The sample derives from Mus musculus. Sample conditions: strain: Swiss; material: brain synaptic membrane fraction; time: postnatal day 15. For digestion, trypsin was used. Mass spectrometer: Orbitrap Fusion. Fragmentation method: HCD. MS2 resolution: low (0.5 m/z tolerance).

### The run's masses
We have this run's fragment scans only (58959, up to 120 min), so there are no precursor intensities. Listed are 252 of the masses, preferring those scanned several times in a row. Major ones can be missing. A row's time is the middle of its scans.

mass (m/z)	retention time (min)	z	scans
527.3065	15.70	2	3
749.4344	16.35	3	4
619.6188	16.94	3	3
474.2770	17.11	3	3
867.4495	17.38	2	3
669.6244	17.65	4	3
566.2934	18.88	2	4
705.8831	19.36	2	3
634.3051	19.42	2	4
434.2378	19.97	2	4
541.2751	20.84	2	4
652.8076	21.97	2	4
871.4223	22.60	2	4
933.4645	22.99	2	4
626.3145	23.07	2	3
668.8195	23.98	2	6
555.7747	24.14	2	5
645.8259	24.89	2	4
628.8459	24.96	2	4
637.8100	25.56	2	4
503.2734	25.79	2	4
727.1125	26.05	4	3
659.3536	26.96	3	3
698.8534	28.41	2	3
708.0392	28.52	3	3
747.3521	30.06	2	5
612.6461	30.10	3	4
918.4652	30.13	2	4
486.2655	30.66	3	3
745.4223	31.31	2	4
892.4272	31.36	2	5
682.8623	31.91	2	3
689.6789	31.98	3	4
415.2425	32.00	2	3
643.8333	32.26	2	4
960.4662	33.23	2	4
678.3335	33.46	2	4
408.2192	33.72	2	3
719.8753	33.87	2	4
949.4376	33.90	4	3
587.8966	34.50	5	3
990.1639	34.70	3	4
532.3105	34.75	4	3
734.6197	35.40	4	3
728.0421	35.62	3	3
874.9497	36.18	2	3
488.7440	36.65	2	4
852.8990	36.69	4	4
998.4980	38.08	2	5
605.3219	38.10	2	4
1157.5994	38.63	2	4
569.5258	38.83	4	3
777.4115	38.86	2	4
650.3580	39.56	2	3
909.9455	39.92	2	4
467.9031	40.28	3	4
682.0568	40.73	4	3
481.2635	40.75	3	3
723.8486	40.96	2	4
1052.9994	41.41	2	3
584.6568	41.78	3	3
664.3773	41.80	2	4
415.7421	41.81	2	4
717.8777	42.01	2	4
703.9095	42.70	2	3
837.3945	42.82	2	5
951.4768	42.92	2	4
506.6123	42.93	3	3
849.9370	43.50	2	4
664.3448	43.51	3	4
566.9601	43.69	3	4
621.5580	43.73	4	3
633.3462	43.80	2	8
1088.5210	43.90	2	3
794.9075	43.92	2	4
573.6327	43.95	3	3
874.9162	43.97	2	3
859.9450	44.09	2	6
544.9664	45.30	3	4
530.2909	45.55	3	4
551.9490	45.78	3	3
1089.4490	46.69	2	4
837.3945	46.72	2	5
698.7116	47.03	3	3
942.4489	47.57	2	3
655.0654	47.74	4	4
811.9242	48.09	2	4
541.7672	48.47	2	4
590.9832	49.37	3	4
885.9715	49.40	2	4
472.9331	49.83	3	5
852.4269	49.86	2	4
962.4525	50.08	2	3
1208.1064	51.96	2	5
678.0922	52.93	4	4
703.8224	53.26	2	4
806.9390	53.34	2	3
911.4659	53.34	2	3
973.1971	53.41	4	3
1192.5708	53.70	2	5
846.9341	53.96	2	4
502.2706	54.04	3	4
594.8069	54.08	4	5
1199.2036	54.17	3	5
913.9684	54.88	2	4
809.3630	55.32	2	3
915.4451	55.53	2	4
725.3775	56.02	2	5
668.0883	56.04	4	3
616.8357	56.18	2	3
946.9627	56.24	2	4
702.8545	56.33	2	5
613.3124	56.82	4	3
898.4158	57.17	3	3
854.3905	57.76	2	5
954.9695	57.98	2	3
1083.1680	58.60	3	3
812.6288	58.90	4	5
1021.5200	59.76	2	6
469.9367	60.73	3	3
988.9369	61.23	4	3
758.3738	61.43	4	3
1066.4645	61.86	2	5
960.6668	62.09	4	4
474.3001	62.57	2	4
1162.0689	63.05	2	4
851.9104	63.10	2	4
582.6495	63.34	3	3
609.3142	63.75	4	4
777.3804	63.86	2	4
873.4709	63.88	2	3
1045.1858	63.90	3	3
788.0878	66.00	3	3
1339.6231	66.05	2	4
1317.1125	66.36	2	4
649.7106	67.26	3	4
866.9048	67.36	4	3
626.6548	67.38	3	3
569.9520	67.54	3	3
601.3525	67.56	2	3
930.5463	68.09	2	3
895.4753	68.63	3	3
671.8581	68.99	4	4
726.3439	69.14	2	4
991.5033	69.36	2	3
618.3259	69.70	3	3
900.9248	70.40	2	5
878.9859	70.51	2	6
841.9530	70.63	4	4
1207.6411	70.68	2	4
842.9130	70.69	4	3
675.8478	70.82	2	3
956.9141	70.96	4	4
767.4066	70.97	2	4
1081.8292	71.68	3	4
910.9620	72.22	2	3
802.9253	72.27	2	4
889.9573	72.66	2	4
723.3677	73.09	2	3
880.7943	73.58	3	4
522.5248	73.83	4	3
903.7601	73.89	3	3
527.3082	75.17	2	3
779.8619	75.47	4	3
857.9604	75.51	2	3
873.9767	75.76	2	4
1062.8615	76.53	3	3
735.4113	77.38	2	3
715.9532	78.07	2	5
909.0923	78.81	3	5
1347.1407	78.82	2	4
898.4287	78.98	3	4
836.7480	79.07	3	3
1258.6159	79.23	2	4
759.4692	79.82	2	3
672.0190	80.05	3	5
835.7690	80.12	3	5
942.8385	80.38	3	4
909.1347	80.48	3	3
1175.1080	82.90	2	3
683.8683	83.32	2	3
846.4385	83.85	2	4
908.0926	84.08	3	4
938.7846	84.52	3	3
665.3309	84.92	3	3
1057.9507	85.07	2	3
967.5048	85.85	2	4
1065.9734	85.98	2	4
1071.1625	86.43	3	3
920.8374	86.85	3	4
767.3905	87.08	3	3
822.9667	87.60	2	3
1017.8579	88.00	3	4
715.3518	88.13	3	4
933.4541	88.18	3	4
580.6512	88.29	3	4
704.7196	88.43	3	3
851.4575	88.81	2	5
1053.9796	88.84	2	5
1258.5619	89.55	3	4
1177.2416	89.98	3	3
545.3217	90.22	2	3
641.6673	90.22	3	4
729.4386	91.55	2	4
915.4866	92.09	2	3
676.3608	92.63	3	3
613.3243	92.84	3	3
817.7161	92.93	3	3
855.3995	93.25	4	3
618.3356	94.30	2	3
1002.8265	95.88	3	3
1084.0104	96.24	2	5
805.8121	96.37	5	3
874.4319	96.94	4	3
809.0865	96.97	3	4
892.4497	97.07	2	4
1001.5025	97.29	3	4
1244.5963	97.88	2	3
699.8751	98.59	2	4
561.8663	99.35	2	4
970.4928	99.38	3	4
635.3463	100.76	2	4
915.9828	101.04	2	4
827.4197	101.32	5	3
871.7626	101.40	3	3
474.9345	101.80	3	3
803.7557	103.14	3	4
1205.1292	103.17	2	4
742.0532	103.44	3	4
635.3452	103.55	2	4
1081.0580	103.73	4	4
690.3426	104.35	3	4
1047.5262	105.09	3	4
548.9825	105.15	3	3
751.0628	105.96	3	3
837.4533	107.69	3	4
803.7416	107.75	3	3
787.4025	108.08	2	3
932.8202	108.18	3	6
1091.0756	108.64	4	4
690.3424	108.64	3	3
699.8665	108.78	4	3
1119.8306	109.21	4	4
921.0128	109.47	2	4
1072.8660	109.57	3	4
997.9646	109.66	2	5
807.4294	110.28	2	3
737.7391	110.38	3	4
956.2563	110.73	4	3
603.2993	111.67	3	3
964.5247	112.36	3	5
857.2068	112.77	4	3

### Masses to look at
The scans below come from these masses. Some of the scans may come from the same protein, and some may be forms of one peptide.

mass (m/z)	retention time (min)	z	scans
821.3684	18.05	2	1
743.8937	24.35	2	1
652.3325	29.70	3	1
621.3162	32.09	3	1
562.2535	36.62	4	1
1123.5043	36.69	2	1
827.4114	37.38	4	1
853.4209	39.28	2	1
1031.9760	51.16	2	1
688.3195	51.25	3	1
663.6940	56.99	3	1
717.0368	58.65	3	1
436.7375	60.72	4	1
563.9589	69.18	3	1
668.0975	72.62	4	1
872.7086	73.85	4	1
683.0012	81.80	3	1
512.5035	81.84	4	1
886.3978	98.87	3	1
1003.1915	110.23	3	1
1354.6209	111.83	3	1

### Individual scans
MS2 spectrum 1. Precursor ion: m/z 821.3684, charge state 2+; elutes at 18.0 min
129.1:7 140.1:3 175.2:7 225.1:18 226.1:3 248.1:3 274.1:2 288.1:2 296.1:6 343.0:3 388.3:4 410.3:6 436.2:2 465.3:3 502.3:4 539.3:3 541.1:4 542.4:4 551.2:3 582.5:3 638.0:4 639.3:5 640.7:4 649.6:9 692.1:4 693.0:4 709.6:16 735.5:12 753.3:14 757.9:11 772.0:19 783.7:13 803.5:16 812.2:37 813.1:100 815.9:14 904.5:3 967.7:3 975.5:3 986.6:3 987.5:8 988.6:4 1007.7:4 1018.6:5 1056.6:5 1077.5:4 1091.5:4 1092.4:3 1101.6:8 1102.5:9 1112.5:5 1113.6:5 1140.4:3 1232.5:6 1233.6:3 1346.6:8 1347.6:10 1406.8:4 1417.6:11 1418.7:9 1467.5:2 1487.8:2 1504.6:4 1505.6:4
Proposed peptide: HSANMNFSNHNNVR
Reliability: confident, 99%
What each peak is:
y(1)	175.2
y(2)	274.1
y(3)	388.3
y(4)	502.3
y(5)	639.3
y(6)	753.3
y(8)	987.5
y(9)	1101.6
y(9)++	551.2
y(10)	1232.5
y(11)	1346.6
y(12)	1417.6
y(12)++	709.6
y(13)	1504.6
b(2)	225.1
b(3)	296.1
b(4)	410.3
b(5)	541.1
b(10)	1140.4
b(13)	1467.5
a(9)	975.5
a(10)	1112.5
prec-H2O++	812.2
y(8) isotope	988.6
y(10) isotope	1233.6
y(12) isotope	1418.7
y(13) isotope	1505.6

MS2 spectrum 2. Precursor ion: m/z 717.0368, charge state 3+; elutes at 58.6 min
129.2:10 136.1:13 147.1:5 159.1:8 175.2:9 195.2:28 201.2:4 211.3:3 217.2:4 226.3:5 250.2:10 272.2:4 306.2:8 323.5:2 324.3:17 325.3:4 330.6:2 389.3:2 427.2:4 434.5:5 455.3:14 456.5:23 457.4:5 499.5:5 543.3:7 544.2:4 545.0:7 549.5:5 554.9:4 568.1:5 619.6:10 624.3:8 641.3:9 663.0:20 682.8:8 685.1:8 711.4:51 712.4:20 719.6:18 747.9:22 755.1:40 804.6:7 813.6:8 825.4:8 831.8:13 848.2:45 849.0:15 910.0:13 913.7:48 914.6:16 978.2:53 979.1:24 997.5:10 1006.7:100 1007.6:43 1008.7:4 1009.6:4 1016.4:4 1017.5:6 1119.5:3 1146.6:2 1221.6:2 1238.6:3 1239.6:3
Proposed peptide: HGEMWAISPNDRLVPAVTR
Reliability: confident, 99%
What each peak is:
y(1)	175.2
y(5)	543.3
y(5)++	272.2
y(8)++	456.5
y(11)++	619.6
y(12)++	663.0
y(13)++	719.6
y(14)++	755.1
y(15)++	848.2
y(16)++	913.7
y(17)++	978.2
y(18)++	1006.7
b(2)	195.2
b(3)	324.3
b(4)	455.3
b(5)	641.3
b(7)	825.4
b(9)	1009.6
b(11)	1238.6
b(3)-H2O	306.2
b(11)-NH3	1221.6
a(4)	427.2
prec-H2O+++	711.4
imm. W	159.1
b(11) isotope	1239.6

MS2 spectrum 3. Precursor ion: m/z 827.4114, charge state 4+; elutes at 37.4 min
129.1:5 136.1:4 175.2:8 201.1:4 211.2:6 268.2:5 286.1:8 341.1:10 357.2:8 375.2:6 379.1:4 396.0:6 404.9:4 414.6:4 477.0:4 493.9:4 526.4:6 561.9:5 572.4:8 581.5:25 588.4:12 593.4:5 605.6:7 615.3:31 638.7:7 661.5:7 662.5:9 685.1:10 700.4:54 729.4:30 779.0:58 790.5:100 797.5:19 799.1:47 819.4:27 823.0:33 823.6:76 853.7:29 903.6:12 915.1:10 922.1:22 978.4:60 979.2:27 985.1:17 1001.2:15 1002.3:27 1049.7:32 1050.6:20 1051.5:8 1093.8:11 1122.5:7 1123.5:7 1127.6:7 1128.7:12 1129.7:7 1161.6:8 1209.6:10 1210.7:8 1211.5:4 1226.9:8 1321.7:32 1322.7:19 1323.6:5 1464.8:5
Proposed peptide: DSTAPQRVPVASPSAHNISSSSGAPDRTNFPR
Reliability: confident, 99%
What each peak is:
y(1)	175.2
y(6)	790.5
y(6)++	396.0
y(16)++	853.7
y(17)++	922.1
y(17)+++	615.3
y(19)++	1001.2
y(20)++	1049.7
y(20)+++	700.4
y(21)+++	729.4
y(22)++	1128.7
y(24)++	1226.9
y(28)+++	978.4
b(4)	375.2
b(9)++	477.0
b(10)++	526.4
b(11)	1122.5
b(11)++	561.9
b(12)	1209.6
b(12)++	605.6
b(15)	1464.8
b(18)++	915.1
b(3)-H2O	286.1
b(4)-H2O	357.2
y(8) or b(20)++	1002.3
prec-H2O++++	823.0
b(12) isotope	1210.7

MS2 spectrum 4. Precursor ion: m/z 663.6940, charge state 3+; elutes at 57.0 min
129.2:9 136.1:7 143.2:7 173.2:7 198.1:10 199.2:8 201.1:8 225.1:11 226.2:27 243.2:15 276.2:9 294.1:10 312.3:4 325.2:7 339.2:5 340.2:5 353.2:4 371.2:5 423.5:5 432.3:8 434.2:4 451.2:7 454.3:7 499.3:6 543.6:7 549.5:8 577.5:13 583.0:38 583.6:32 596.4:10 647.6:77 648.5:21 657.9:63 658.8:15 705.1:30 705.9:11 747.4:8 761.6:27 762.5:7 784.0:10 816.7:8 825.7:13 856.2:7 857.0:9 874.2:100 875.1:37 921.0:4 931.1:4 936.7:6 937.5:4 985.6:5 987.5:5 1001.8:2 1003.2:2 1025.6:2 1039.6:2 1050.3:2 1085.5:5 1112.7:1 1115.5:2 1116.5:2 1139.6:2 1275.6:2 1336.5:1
Proposed peptide: QNPQIDPVSFPPQRLPR
Reliability: confident, 99%
What each peak is:
y(9)++	549.5
y(11)++	647.6
y(12)++	705.1
y(13)++	761.6
y(14)++	825.7
y(15)++	874.2
y(15)+++	583.0
y(16)++	931.1
b(2)	243.2
b(3)	340.2
y(11)-H2O	1275.6
b(2)-H2O	225.1
b(2)-NH3	226.2
b(4)-NH3	451.2
a(3)	312.3
y(7)++ or y(11)+++	432.3
prec-H2O+++	657.9

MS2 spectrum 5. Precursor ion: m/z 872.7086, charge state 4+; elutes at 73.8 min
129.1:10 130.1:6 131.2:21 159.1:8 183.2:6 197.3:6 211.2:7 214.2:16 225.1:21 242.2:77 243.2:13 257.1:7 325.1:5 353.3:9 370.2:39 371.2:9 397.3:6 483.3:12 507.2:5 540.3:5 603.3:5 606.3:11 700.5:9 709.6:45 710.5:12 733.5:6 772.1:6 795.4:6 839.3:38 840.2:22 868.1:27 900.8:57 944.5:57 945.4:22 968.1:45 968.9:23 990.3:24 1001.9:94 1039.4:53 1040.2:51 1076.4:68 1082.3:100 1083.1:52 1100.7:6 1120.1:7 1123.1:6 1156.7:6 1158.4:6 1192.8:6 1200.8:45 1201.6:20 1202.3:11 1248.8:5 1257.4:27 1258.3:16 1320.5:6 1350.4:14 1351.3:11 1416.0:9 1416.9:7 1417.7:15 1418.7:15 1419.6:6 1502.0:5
Proposed peptide: LQQLTAMWLSDNQSKPLIPLQKETDTETQK with an M+3 precursor
Reliability: probable, 90%
What each peak is:
y(5)	606.3
y(9)++	540.3
y(12)	1417.7
y(12)++	709.6
y(19)+++	733.5
y(20)+++	772.1
y(21)++	1200.8
y(22)++	1257.4
y(23)++	1350.4
y(23)+++	900.8
y(24)++	1416.0
y(24)+++	944.5
y(25)+++	968.1
y(26)++	1502.0
y(26)+++	1001.9
y(27)+++	1039.4
y(28)+++	1082.3
b(2)	242.2
b(3)	370.2
b(4)	483.3
y(1)-H2O	129.1
y(2)-H2O	257.1
b(2)-NH3	225.1
b(3)-NH3	353.3
a(2)	214.2
imm. W	159.1
b(3) isotope	371.2
y(12) isotope	1418.7

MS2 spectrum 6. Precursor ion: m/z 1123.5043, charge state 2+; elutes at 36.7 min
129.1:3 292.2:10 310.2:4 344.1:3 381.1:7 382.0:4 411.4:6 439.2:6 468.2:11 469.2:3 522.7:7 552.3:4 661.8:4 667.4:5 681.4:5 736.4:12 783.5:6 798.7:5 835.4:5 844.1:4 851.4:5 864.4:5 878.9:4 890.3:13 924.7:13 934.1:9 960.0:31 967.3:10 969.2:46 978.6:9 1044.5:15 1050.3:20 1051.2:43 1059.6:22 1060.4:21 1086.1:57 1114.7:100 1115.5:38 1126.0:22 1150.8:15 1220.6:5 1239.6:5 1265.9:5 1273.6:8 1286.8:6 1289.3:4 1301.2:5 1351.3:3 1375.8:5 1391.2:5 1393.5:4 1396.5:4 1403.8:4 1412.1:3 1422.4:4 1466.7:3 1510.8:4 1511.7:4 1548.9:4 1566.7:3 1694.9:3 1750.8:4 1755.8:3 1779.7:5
Proposed peptide: GYAFIEYEHERDMHSAYK
Reliability: confident, 99%
What each peak is:
y(2)	310.2
y(3)	381.1
y(4)	468.2
y(6)	736.4
y(7)	851.4
y(10)	1273.6
y(12)++	783.5
y(13)	1694.9
b(4)	439.2
b(5)	552.3
b(6)	681.4
b(10)	1239.6
b(12)	1510.8
b(14)++	890.3
b(17)++	1050.3
y(1)-H2O	129.1
y(17)-H2O++	1086.1
b(15)-H2O++	924.7
b(16)-H2O++	960.0
a(14)	1750.8
b(3) or y(2)-H2O	292.2
b(16)++ or y(15)-H2O++	969.2
prec-H2O++	1114.7
y(4) isotope	469.2
b(12) isotope	1511.7

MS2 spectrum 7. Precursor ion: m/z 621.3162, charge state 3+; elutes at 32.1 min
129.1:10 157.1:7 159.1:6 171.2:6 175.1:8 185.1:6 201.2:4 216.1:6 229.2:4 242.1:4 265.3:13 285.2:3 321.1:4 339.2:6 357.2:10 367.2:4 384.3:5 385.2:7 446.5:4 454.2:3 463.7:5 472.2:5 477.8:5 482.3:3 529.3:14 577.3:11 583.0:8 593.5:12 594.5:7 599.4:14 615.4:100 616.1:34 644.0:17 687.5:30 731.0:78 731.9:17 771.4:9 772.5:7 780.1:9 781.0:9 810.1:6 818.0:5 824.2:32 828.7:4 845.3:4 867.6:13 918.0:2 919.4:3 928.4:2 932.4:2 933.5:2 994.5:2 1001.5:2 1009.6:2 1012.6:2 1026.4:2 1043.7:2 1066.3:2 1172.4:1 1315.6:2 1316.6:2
Proposed peptide: QSSVSSTASVNLGDPTRR
Reliability: confident, 99%
What each peak is:
y(1)	175.1
y(4)	529.3
y(4)++	265.3
y(8)	928.4
y(11)++	593.5
y(12)++	644.0
y(13)++	687.5
y(14)++	731.0
y(16)++	824.2
y(17)++	867.6
b(2)	216.1
y(1)-H2O	157.1
y(15)-H2O++	771.4
b(3)-H2O	285.2
b(4)-H2O	384.3
b(4)-NH3	385.2
b(5)-NH3	472.2
b(14)-H2O	1315.6
prec-H2O+++	615.4

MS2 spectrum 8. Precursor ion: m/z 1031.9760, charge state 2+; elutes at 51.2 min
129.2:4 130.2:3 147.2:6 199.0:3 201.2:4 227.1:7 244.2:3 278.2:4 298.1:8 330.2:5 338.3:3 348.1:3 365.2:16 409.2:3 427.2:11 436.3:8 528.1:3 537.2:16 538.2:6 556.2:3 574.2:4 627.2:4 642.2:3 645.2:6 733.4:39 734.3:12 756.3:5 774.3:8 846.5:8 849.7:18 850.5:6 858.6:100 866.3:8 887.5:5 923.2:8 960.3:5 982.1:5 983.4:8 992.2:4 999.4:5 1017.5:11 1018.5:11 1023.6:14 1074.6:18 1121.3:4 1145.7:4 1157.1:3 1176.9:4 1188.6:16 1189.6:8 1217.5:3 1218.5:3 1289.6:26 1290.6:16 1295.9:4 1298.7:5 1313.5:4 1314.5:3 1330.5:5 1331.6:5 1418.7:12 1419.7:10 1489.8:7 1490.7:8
Proposed peptide: MSEPEAETNGGNLPVTASMK
Reliability: confident, 99%
What each peak is:
y(1)	147.2
y(2)	278.2
y(3)	365.2
y(4)	436.3
y(5)	537.2
y(7)	733.4
y(8)	846.5
y(10)	1017.5
y(11)	1074.6
y(12)	1188.6
y(13)	1289.6
y(14)	1418.7
y(15)	1489.8
y(17)++	858.6
b(5)	574.2
b(6)	645.2
b(7)	774.3
b(12)	1217.5
b(13)	1330.5
y(1)-H2O	129.2
y(10)-H2O	999.4
y(17)-H2O++	849.7
b(2)-H2O	201.2
b(3)-H2O	330.2
b(4)-H2O	427.2
b(5)-H2O	556.2
b(6)-H2O	627.2
b(7)-H2O	756.3
b(13)-NH3	1313.5
y(5) isotope	538.2
y(7) isotope	734.3
y(12) isotope	1189.6
y(13) isotope	1290.6
b(13)-NH3 isotope	1314.5
b(13) isotope	1331.6
y(14) isotope	1419.7
y(15) isotope	1490.7

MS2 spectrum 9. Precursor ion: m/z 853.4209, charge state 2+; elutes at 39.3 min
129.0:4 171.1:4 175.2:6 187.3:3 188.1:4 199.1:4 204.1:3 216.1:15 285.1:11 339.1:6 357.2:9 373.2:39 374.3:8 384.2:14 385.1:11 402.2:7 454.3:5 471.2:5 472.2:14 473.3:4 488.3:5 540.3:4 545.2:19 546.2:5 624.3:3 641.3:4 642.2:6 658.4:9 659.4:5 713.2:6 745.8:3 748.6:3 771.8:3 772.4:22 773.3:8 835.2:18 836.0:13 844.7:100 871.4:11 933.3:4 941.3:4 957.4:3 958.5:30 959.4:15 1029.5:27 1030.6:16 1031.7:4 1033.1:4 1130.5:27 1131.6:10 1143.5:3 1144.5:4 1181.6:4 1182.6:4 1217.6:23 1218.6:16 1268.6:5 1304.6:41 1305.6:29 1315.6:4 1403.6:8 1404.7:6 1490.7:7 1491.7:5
Against scan 7, the neutral mass is about 156.10 Da lighter. Shared peaks include that scan's b(2) and y(1). Moved by the same mass, divided by the ion's charge: that scan's y(4) to 373.2 (y(3) here), y(8) to 772.4 (y(7) here), y(16)++ to 745.8 (y(15)++ here).
Proposed peptide: QSSVSSTASVNLGDPTR
Reliability: confident, 99%
What each peak is:
y(1)	175.2
y(3)	373.2
y(4)	488.3
y(5)	545.2
y(6)	658.4
y(7)	772.4
y(8)	871.4
y(9)	958.5
y(10)	1029.5
y(11)	1130.5
y(12)	1217.6
y(13)	1304.6
y(14)	1403.6
y(15)	1490.7
y(15)++	745.8
b(2)	216.1
b(4)	402.2
y(6)-NH3	641.3
b(2)-NH3	199.1
b(3)-H2O	285.1
b(4)-H2O	384.2
b(5)-NH3	472.2
b(12)-H2O	1143.5
b(12)-NH3	1144.5
b(14)-H2O	1315.6
a(2)	188.1
prec-H2O++	844.7
y(3) isotope	374.3
b(5)-NH3 isotope	473.3
y(5) isotope	546.2
y(7) isotope	773.3
y(9) isotope	959.4
y(10) isotope	1030.6
y(11) isotope	1131.6
y(13) isotope	1305.6
y(14) isotope	1404.7
y(15) isotope	1491.7

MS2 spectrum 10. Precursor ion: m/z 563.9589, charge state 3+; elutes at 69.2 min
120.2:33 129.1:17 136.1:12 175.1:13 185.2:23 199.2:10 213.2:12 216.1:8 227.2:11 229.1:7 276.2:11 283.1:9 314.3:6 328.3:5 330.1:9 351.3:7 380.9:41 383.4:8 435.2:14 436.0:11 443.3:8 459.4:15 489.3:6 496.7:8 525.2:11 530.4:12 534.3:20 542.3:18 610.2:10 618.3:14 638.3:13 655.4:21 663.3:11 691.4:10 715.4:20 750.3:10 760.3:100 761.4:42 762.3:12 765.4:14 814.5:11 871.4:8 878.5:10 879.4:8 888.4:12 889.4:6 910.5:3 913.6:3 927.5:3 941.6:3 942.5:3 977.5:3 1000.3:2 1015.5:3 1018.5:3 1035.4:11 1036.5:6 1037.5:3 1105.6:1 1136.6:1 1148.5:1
Proposed peptide: LVTNNIFQPEVMER
Reliability: confident, 99%
What each peak is:
y(1)	175.1
y(3)	435.2
y(4)	534.3
y(5)	663.3
y(6)	760.3
y(6)++	380.9
y(7)	888.4
y(8)	1035.4
y(9)	1148.5
b(2)	213.2
b(3)	314.3
b(5)	542.3
b(6)	655.4
y(7)-NH3	871.4
y(8)-NH3	1018.5
b(5)-NH3	525.2
b(6)-NH3	638.3
b(8)-NH3	913.6
a(2)	185.2
imm. F	120.2
y(6) isotope	761.4
y(7) isotope	889.4
y(8) isotope	1036.5

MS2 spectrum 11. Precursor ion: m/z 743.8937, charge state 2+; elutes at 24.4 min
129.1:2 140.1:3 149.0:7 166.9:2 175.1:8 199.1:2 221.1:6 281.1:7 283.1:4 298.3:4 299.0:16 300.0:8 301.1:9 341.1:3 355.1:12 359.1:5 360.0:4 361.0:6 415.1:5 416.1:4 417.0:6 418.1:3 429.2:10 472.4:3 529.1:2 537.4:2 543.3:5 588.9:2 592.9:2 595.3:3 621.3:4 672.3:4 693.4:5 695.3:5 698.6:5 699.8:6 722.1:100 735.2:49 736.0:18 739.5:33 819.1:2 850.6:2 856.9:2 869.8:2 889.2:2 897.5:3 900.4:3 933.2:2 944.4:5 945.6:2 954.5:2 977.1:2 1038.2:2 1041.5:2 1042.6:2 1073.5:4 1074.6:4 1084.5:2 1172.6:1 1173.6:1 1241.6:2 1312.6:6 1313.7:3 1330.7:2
Proposed peptide: TPVMSGSQRPLSAR
Reliability: confident, 99%
What each peak is:
y(1)	175.1
y(5)	543.3
y(11)++	595.3
y(13)++	693.4
b(2)	199.1
b(3)	298.3
b(4)	429.2
b(9)	944.4
b(12)	1241.6
b(13)	1312.6
y(8)-NH3	897.5
y(9)-NH3	954.5
prec-H2O++	735.2
b(13) isotope	1313.7

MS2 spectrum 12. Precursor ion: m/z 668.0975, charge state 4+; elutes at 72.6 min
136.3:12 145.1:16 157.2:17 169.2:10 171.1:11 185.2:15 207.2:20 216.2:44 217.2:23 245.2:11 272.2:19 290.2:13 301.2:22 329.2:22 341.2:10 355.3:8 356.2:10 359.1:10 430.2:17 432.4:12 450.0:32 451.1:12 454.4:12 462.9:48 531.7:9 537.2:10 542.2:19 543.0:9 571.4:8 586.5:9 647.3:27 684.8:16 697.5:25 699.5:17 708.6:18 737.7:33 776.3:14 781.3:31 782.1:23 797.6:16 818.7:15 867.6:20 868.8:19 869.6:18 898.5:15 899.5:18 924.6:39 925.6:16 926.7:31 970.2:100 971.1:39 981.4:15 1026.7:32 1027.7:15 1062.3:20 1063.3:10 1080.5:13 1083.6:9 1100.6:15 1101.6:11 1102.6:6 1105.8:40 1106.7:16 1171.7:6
Proposed peptide: SGAIMSALSDTEIQREIGISNALHR
Reliability: confident, 99%
What each peak is:
y(8)	867.6
y(14)++	818.7
y(16)++	926.7
y(17)++	970.2
y(17)+++	647.3
y(18)++	1026.7
y(19)++	1062.3
y(19)+++	708.6
y(20)++	1105.8
y(20)+++	737.7
b(2)	145.1
b(3)	216.2
b(4)	329.2
y(6) or y(12)++	697.5
b(15)++ or y(21)+++	781.3

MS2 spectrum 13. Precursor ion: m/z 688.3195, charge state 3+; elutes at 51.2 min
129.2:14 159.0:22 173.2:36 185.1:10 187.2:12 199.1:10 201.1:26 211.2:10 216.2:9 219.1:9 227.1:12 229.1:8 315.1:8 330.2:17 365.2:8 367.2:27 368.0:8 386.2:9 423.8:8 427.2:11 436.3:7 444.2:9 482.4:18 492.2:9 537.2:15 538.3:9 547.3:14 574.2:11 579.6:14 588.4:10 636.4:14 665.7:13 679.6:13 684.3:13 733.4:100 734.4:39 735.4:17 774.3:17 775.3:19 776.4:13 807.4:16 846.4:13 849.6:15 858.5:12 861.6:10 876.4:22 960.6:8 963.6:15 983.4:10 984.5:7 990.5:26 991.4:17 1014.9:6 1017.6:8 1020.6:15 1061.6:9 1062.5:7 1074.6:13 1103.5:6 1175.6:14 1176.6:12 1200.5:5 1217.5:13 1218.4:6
The same neutral mass as scan 8, in a different charge state and at about the same time. Recurring here: that scan's y(3), y(4), y(5), y(7), y(8), y(10), y(11) and y(17)++.
Proposed peptide: MSEPEAETNGGNLPVTASMK
Reliability: confident, 99%
What each peak is:
y(3)	365.2
y(4)	436.3
y(5)	537.2
y(6)	636.4
y(7)	733.4
y(7)++	367.2
y(8)	846.4
y(8)++	423.8
y(9)	960.6
y(10)	1017.6
y(11)	1074.6
y(17)++	858.5
b(2)	219.1
b(5)	574.2
b(7)	774.3
b(11)	1103.5
b(12)	1217.5
b(13)++	665.7
b(2)-H2O	201.1
b(3)-H2O	330.2
b(4)-H2O	427.2
b(12)-NH3	1200.5
y(7) isotope	734.4
b(12) isotope	1218.4

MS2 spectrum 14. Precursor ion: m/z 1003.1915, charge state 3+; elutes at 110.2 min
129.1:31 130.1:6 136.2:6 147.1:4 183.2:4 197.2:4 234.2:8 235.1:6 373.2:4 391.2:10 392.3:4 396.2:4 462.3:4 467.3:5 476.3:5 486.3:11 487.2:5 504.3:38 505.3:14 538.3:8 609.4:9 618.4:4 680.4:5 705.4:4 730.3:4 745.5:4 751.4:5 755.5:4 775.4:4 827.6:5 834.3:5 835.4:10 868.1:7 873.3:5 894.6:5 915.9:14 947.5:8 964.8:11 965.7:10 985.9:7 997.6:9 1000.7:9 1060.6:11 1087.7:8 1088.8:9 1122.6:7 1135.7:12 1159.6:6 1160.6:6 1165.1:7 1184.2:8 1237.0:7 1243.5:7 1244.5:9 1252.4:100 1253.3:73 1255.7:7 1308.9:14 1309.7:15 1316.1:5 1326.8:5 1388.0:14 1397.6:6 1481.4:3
Proposed peptide: DFKLPEYDLNIEEQLVLIEKDIDSK with an M+1 precursor
Reliability: probable, 95%
What each peak is:
y(1)	147.1
y(2)	234.2
y(4)	462.3
y(6)	705.4
y(7)	834.3
y(8)	947.5
y(9)	1060.6
y(10)	1159.6
y(21)++	1252.4
y(21)+++	835.4
y(22)++	1308.9
b(3)	391.2
b(4)	504.3
b(10)++	618.4
b(14)++	868.1
y(1)-H2O	129.1
y(11)-NH3	1255.7
b(3)-H2O	373.2
b(4)-H2O	486.3
b(10)-H2O++	609.4
a(4)	476.3
imm. Y	136.2
b(4) isotope	505.3

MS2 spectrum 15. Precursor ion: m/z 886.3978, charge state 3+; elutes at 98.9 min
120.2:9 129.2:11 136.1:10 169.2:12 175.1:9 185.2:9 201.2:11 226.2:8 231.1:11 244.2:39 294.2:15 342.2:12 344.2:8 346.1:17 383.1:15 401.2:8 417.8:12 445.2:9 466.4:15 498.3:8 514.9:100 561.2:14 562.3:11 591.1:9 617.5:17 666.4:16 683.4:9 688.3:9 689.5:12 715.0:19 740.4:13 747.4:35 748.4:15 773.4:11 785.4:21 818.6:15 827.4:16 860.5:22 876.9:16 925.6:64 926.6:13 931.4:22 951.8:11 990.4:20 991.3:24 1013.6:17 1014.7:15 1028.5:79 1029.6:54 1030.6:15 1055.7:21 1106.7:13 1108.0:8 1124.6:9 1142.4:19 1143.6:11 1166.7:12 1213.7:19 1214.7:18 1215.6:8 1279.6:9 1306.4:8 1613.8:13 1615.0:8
Proposed peptide: TEDVMFISDNESFNPALWEEQR
Reliability: probable, 90%
What each peak is:
y(1)	175.1
y(4)	561.2
y(5)	747.4
y(6)	860.5
y(7)	931.4
y(7)++	466.4
y(8)	1028.5
y(8)++	514.9
y(9)	1142.4
b(2)	231.1
b(3)	346.1
b(4)	445.2
y(9)-H2O	1124.6
imm. F	120.2
y(5) isotope	748.4
y(8) isotope	1029.6

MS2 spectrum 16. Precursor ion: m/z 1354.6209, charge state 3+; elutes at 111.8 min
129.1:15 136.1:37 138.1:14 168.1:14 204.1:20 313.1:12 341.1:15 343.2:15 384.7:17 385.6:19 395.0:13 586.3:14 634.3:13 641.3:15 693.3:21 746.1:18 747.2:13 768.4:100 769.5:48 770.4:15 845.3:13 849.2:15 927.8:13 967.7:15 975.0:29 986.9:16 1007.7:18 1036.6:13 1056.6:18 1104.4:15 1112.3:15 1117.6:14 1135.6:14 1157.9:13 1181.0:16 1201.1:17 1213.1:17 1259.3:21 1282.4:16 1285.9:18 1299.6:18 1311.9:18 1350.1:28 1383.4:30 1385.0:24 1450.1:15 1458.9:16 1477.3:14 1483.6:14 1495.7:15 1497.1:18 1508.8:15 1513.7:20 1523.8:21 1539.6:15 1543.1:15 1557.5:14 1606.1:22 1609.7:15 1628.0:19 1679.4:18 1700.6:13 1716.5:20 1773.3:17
Proposed peptide: unknown

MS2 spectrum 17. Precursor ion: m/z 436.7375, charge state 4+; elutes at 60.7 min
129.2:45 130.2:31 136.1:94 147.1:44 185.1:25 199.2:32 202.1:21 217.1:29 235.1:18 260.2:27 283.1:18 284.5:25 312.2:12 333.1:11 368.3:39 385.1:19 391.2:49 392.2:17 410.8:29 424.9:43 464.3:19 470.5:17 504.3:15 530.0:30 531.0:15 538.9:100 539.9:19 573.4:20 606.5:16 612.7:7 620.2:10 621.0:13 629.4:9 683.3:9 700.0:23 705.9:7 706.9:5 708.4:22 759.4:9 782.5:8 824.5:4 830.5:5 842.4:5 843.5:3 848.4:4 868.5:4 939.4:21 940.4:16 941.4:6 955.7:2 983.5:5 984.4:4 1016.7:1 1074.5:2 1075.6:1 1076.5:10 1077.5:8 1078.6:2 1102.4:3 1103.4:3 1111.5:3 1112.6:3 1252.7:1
Proposed peptide: HPSREQLIDYLMLK with an M+1 precursor
Reliability: confident, 99%
What each peak is:
y(1)	147.1
y(2)	260.2
y(3)	391.2
y(4)	504.3
y(6)	782.5
b(2)	235.1
b(6)++	368.3
b(7)	848.4
b(7)++	424.9
b(9)	1076.5
b(9)++	538.9
b(10)++	620.2
y(1)-H2O	129.2
b(2)-H2O	217.1
b(7)-H2O	830.5
imm. Y	136.1
y(3) isotope	392.2
b(9) isotope	1077.5

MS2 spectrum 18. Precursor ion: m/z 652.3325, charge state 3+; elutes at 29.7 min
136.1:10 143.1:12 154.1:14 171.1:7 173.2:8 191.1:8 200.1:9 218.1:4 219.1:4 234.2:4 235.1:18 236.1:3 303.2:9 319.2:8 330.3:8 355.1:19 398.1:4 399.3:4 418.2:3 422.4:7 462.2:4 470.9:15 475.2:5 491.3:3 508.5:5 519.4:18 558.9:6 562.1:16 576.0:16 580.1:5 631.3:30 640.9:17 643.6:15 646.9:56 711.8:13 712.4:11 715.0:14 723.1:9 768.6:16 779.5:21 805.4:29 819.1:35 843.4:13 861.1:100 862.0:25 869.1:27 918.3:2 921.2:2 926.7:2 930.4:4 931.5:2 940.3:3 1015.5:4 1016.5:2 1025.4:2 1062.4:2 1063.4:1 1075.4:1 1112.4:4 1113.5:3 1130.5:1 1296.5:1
Proposed peptide: NGFTLHRNPIAQSTDGAR
Reliability: confident, 99%
What each peak is:
y(3)	303.2
y(4)	418.2
y(8)	805.4
y(9)	918.3
y(10)	1015.5
y(10)++	508.5
y(12)++	643.6
y(13)++	711.8
y(13)+++	475.2
y(14)++	768.6
y(15)++	819.1
y(17)++	921.2
b(3)	319.2
b(8)	940.3
b(8)++	470.9
b(10)++	576.0
b(2)-H2O	154.1
b(9)++ or y(5)	519.4
y(10) isotope	1016.5

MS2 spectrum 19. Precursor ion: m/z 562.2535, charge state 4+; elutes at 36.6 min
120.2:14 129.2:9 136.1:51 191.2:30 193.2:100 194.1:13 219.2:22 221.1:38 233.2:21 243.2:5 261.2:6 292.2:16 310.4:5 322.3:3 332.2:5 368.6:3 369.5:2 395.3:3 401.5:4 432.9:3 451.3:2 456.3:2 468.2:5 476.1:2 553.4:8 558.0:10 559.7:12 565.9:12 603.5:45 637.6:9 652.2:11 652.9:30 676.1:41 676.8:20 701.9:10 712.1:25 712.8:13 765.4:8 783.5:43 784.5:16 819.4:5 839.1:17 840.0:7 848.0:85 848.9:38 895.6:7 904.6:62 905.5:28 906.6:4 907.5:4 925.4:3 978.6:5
The same neutral mass as scan 6, at another charge and at about the same time. Shared peaks include scan 6's y(2), y(4) and y(12)++.
Proposed peptide: GYAFIEYEHERDMHSAYK
Reliability: confident, 99%
What each peak is:
y(2)	310.4
y(3)++	191.2
y(4)	468.2
y(6)++	368.6
y(10)++	637.6
y(11)++	701.9
y(12)++	783.5
y(13)++	848.0
y(13)+++	565.9
y(14)++	904.6
y(14)+++	603.5
y(16)+++	676.1
b(2)	221.1
b(3)	292.2
y(1)-H2O	129.2
y(4)-NH3	451.3
y(13)-H2O++	839.1
a(2)	193.2
y(9)-H2O++ or y(13)-H2O+++	559.7
prec-H2O++++	558.0
imm. F	120.2
imm. Y	136.1

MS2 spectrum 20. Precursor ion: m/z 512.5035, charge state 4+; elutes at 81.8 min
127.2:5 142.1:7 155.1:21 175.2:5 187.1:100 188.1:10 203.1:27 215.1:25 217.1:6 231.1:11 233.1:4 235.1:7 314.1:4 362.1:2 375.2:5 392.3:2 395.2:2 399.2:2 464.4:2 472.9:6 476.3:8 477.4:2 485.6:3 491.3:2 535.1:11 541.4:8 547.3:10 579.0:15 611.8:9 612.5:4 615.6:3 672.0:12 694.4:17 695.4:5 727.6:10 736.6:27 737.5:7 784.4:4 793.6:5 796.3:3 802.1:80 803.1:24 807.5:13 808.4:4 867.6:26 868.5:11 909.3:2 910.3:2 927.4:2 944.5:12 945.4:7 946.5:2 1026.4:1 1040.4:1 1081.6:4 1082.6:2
Proposed peptide: DVVMMENFHHIFATLSR
Reliability: confident, 99%
What each peak is:
y(1)	175.2
y(3)	375.2
y(4)	476.3
y(5)	547.3
y(6)	694.4
y(7)	807.5
y(8)	944.5
y(8)++	472.9
y(9)	1081.6
y(9)++	541.4
y(11)++	672.0
y(12)++	736.6
y(13)++	802.1
y(13)+++	535.1
y(14)++	867.6
y(14)+++	579.0
b(2)	215.1
b(3)	314.1
y(12)-H2O++	727.6
a(2)	187.1
b(10)-H2O++ or y(15)+++	611.8
y(4) isotope	477.4
y(6) isotope	695.4
y(7) isotope	808.4
y(8) isotope	945.4
y(9) isotope	1082.6

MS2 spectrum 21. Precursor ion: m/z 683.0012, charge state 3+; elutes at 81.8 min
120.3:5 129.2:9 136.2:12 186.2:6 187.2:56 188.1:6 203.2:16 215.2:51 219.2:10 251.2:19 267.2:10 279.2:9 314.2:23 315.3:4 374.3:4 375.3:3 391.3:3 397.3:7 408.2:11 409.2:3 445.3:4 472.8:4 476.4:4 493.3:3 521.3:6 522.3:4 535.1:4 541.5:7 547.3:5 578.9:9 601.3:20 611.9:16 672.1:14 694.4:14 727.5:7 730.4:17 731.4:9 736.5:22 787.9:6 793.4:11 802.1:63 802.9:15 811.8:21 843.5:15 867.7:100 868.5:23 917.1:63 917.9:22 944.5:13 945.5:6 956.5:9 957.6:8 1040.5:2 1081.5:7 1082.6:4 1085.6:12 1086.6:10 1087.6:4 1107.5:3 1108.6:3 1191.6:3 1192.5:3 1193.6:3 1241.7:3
Same neutral mass as scan 20, in a different charge state and at about the same time. The peaks in common include that scan's y(9), y(9)++, y(11)++, y(12)++, y(13)++, y(13)+++, y(14)++ and y(14)+++.
Proposed peptide: DVVMMENFHHIFATLSR
Reliability: confident, 99%
What each peak is:
y(4)	476.4
y(5)	547.3
y(6)	694.4
y(8)	944.5
y(8)++	472.8
y(9)	1081.5
y(9)++	541.5
y(11)++	672.1
y(12)++	736.5
y(13)++	802.1
y(13)+++	535.1
y(14)++	867.7
y(14)+++	578.9
y(15)++	917.1
b(2)	215.2
b(3)	314.2
b(4)	445.3
y(12)-H2O++	727.5
a(2)	187.2
b(10)-H2O++ or y(15)+++	611.9
y(13)-NH3++ or y(13)-H2O++	793.4
y(8) isotope	945.5
y(9) isotope	1082.6

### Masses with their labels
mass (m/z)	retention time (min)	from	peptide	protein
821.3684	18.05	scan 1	HSANMNFSNHNNVR	Erbin
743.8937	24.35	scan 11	TPVMSGSQRPLSAR	Erbin
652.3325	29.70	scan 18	NGFTLHRNPIAQSTDGAR	Fbxo45
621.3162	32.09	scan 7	QSSVSSTASVNLGDPTRR	Erbin
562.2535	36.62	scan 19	GYAFIEYEHERDMHSAYK	Snrnp70
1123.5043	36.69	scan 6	GYAFIEYEHERDMHSAYK	Snrnp70
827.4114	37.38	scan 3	DSTAPQRVPVASPSAHNISSSSGAPDRTNFPR	a variant or close relative of Mark2
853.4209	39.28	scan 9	QSSVSSTASVNLGDPTR	Erbin
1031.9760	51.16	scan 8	MSEPEAETNGGNLPVTASMK	Erbin
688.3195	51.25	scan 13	MSEPEAETNGGNLPVTASMK	Erbin
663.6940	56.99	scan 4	QNPQIDPVSFPPQRLPR	Erbin
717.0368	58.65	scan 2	HGEMWAISPNDRLVPAVTR	Erbin
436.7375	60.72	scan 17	HPSREQLIDYLMLK with an M+1 precursor	Erbin
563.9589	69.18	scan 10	LVTNNIFQPEVMER	Erbin
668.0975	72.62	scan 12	SGAIMSALSDTEIQREIGISNALHR	Ppfia4
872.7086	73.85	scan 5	LQQLTAMWLSDNQSKPLIPLQKETDTETQK with an M+3 precursor	Erbin
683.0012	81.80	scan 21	DVVMMENFHHIFATLSR	Exoc1
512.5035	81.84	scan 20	DVVMMENFHHIFATLSR	Exoc1
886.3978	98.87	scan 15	TEDVMFISDNESFNPALWEEQR	Erbin
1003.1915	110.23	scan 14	DFKLPEYDLNIEEQLVLIEKDIDSK with an M+1 precursor	Erbin
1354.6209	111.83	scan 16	unknown	-

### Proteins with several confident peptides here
- Scans 1, 2, 4, 5, 7, 8, 9, 10, 11, 13, 14, 15 and 17: 12 peptides of Erbin (Erbin, Q80TH2). These scans cover residues 390-419, 433-454, 558-577, 724-748, 767-780, 994-1010, 1022-1035, 1051-1069, 1075-1092, 1109-1122 and 1274-1287 of its 1402 residues.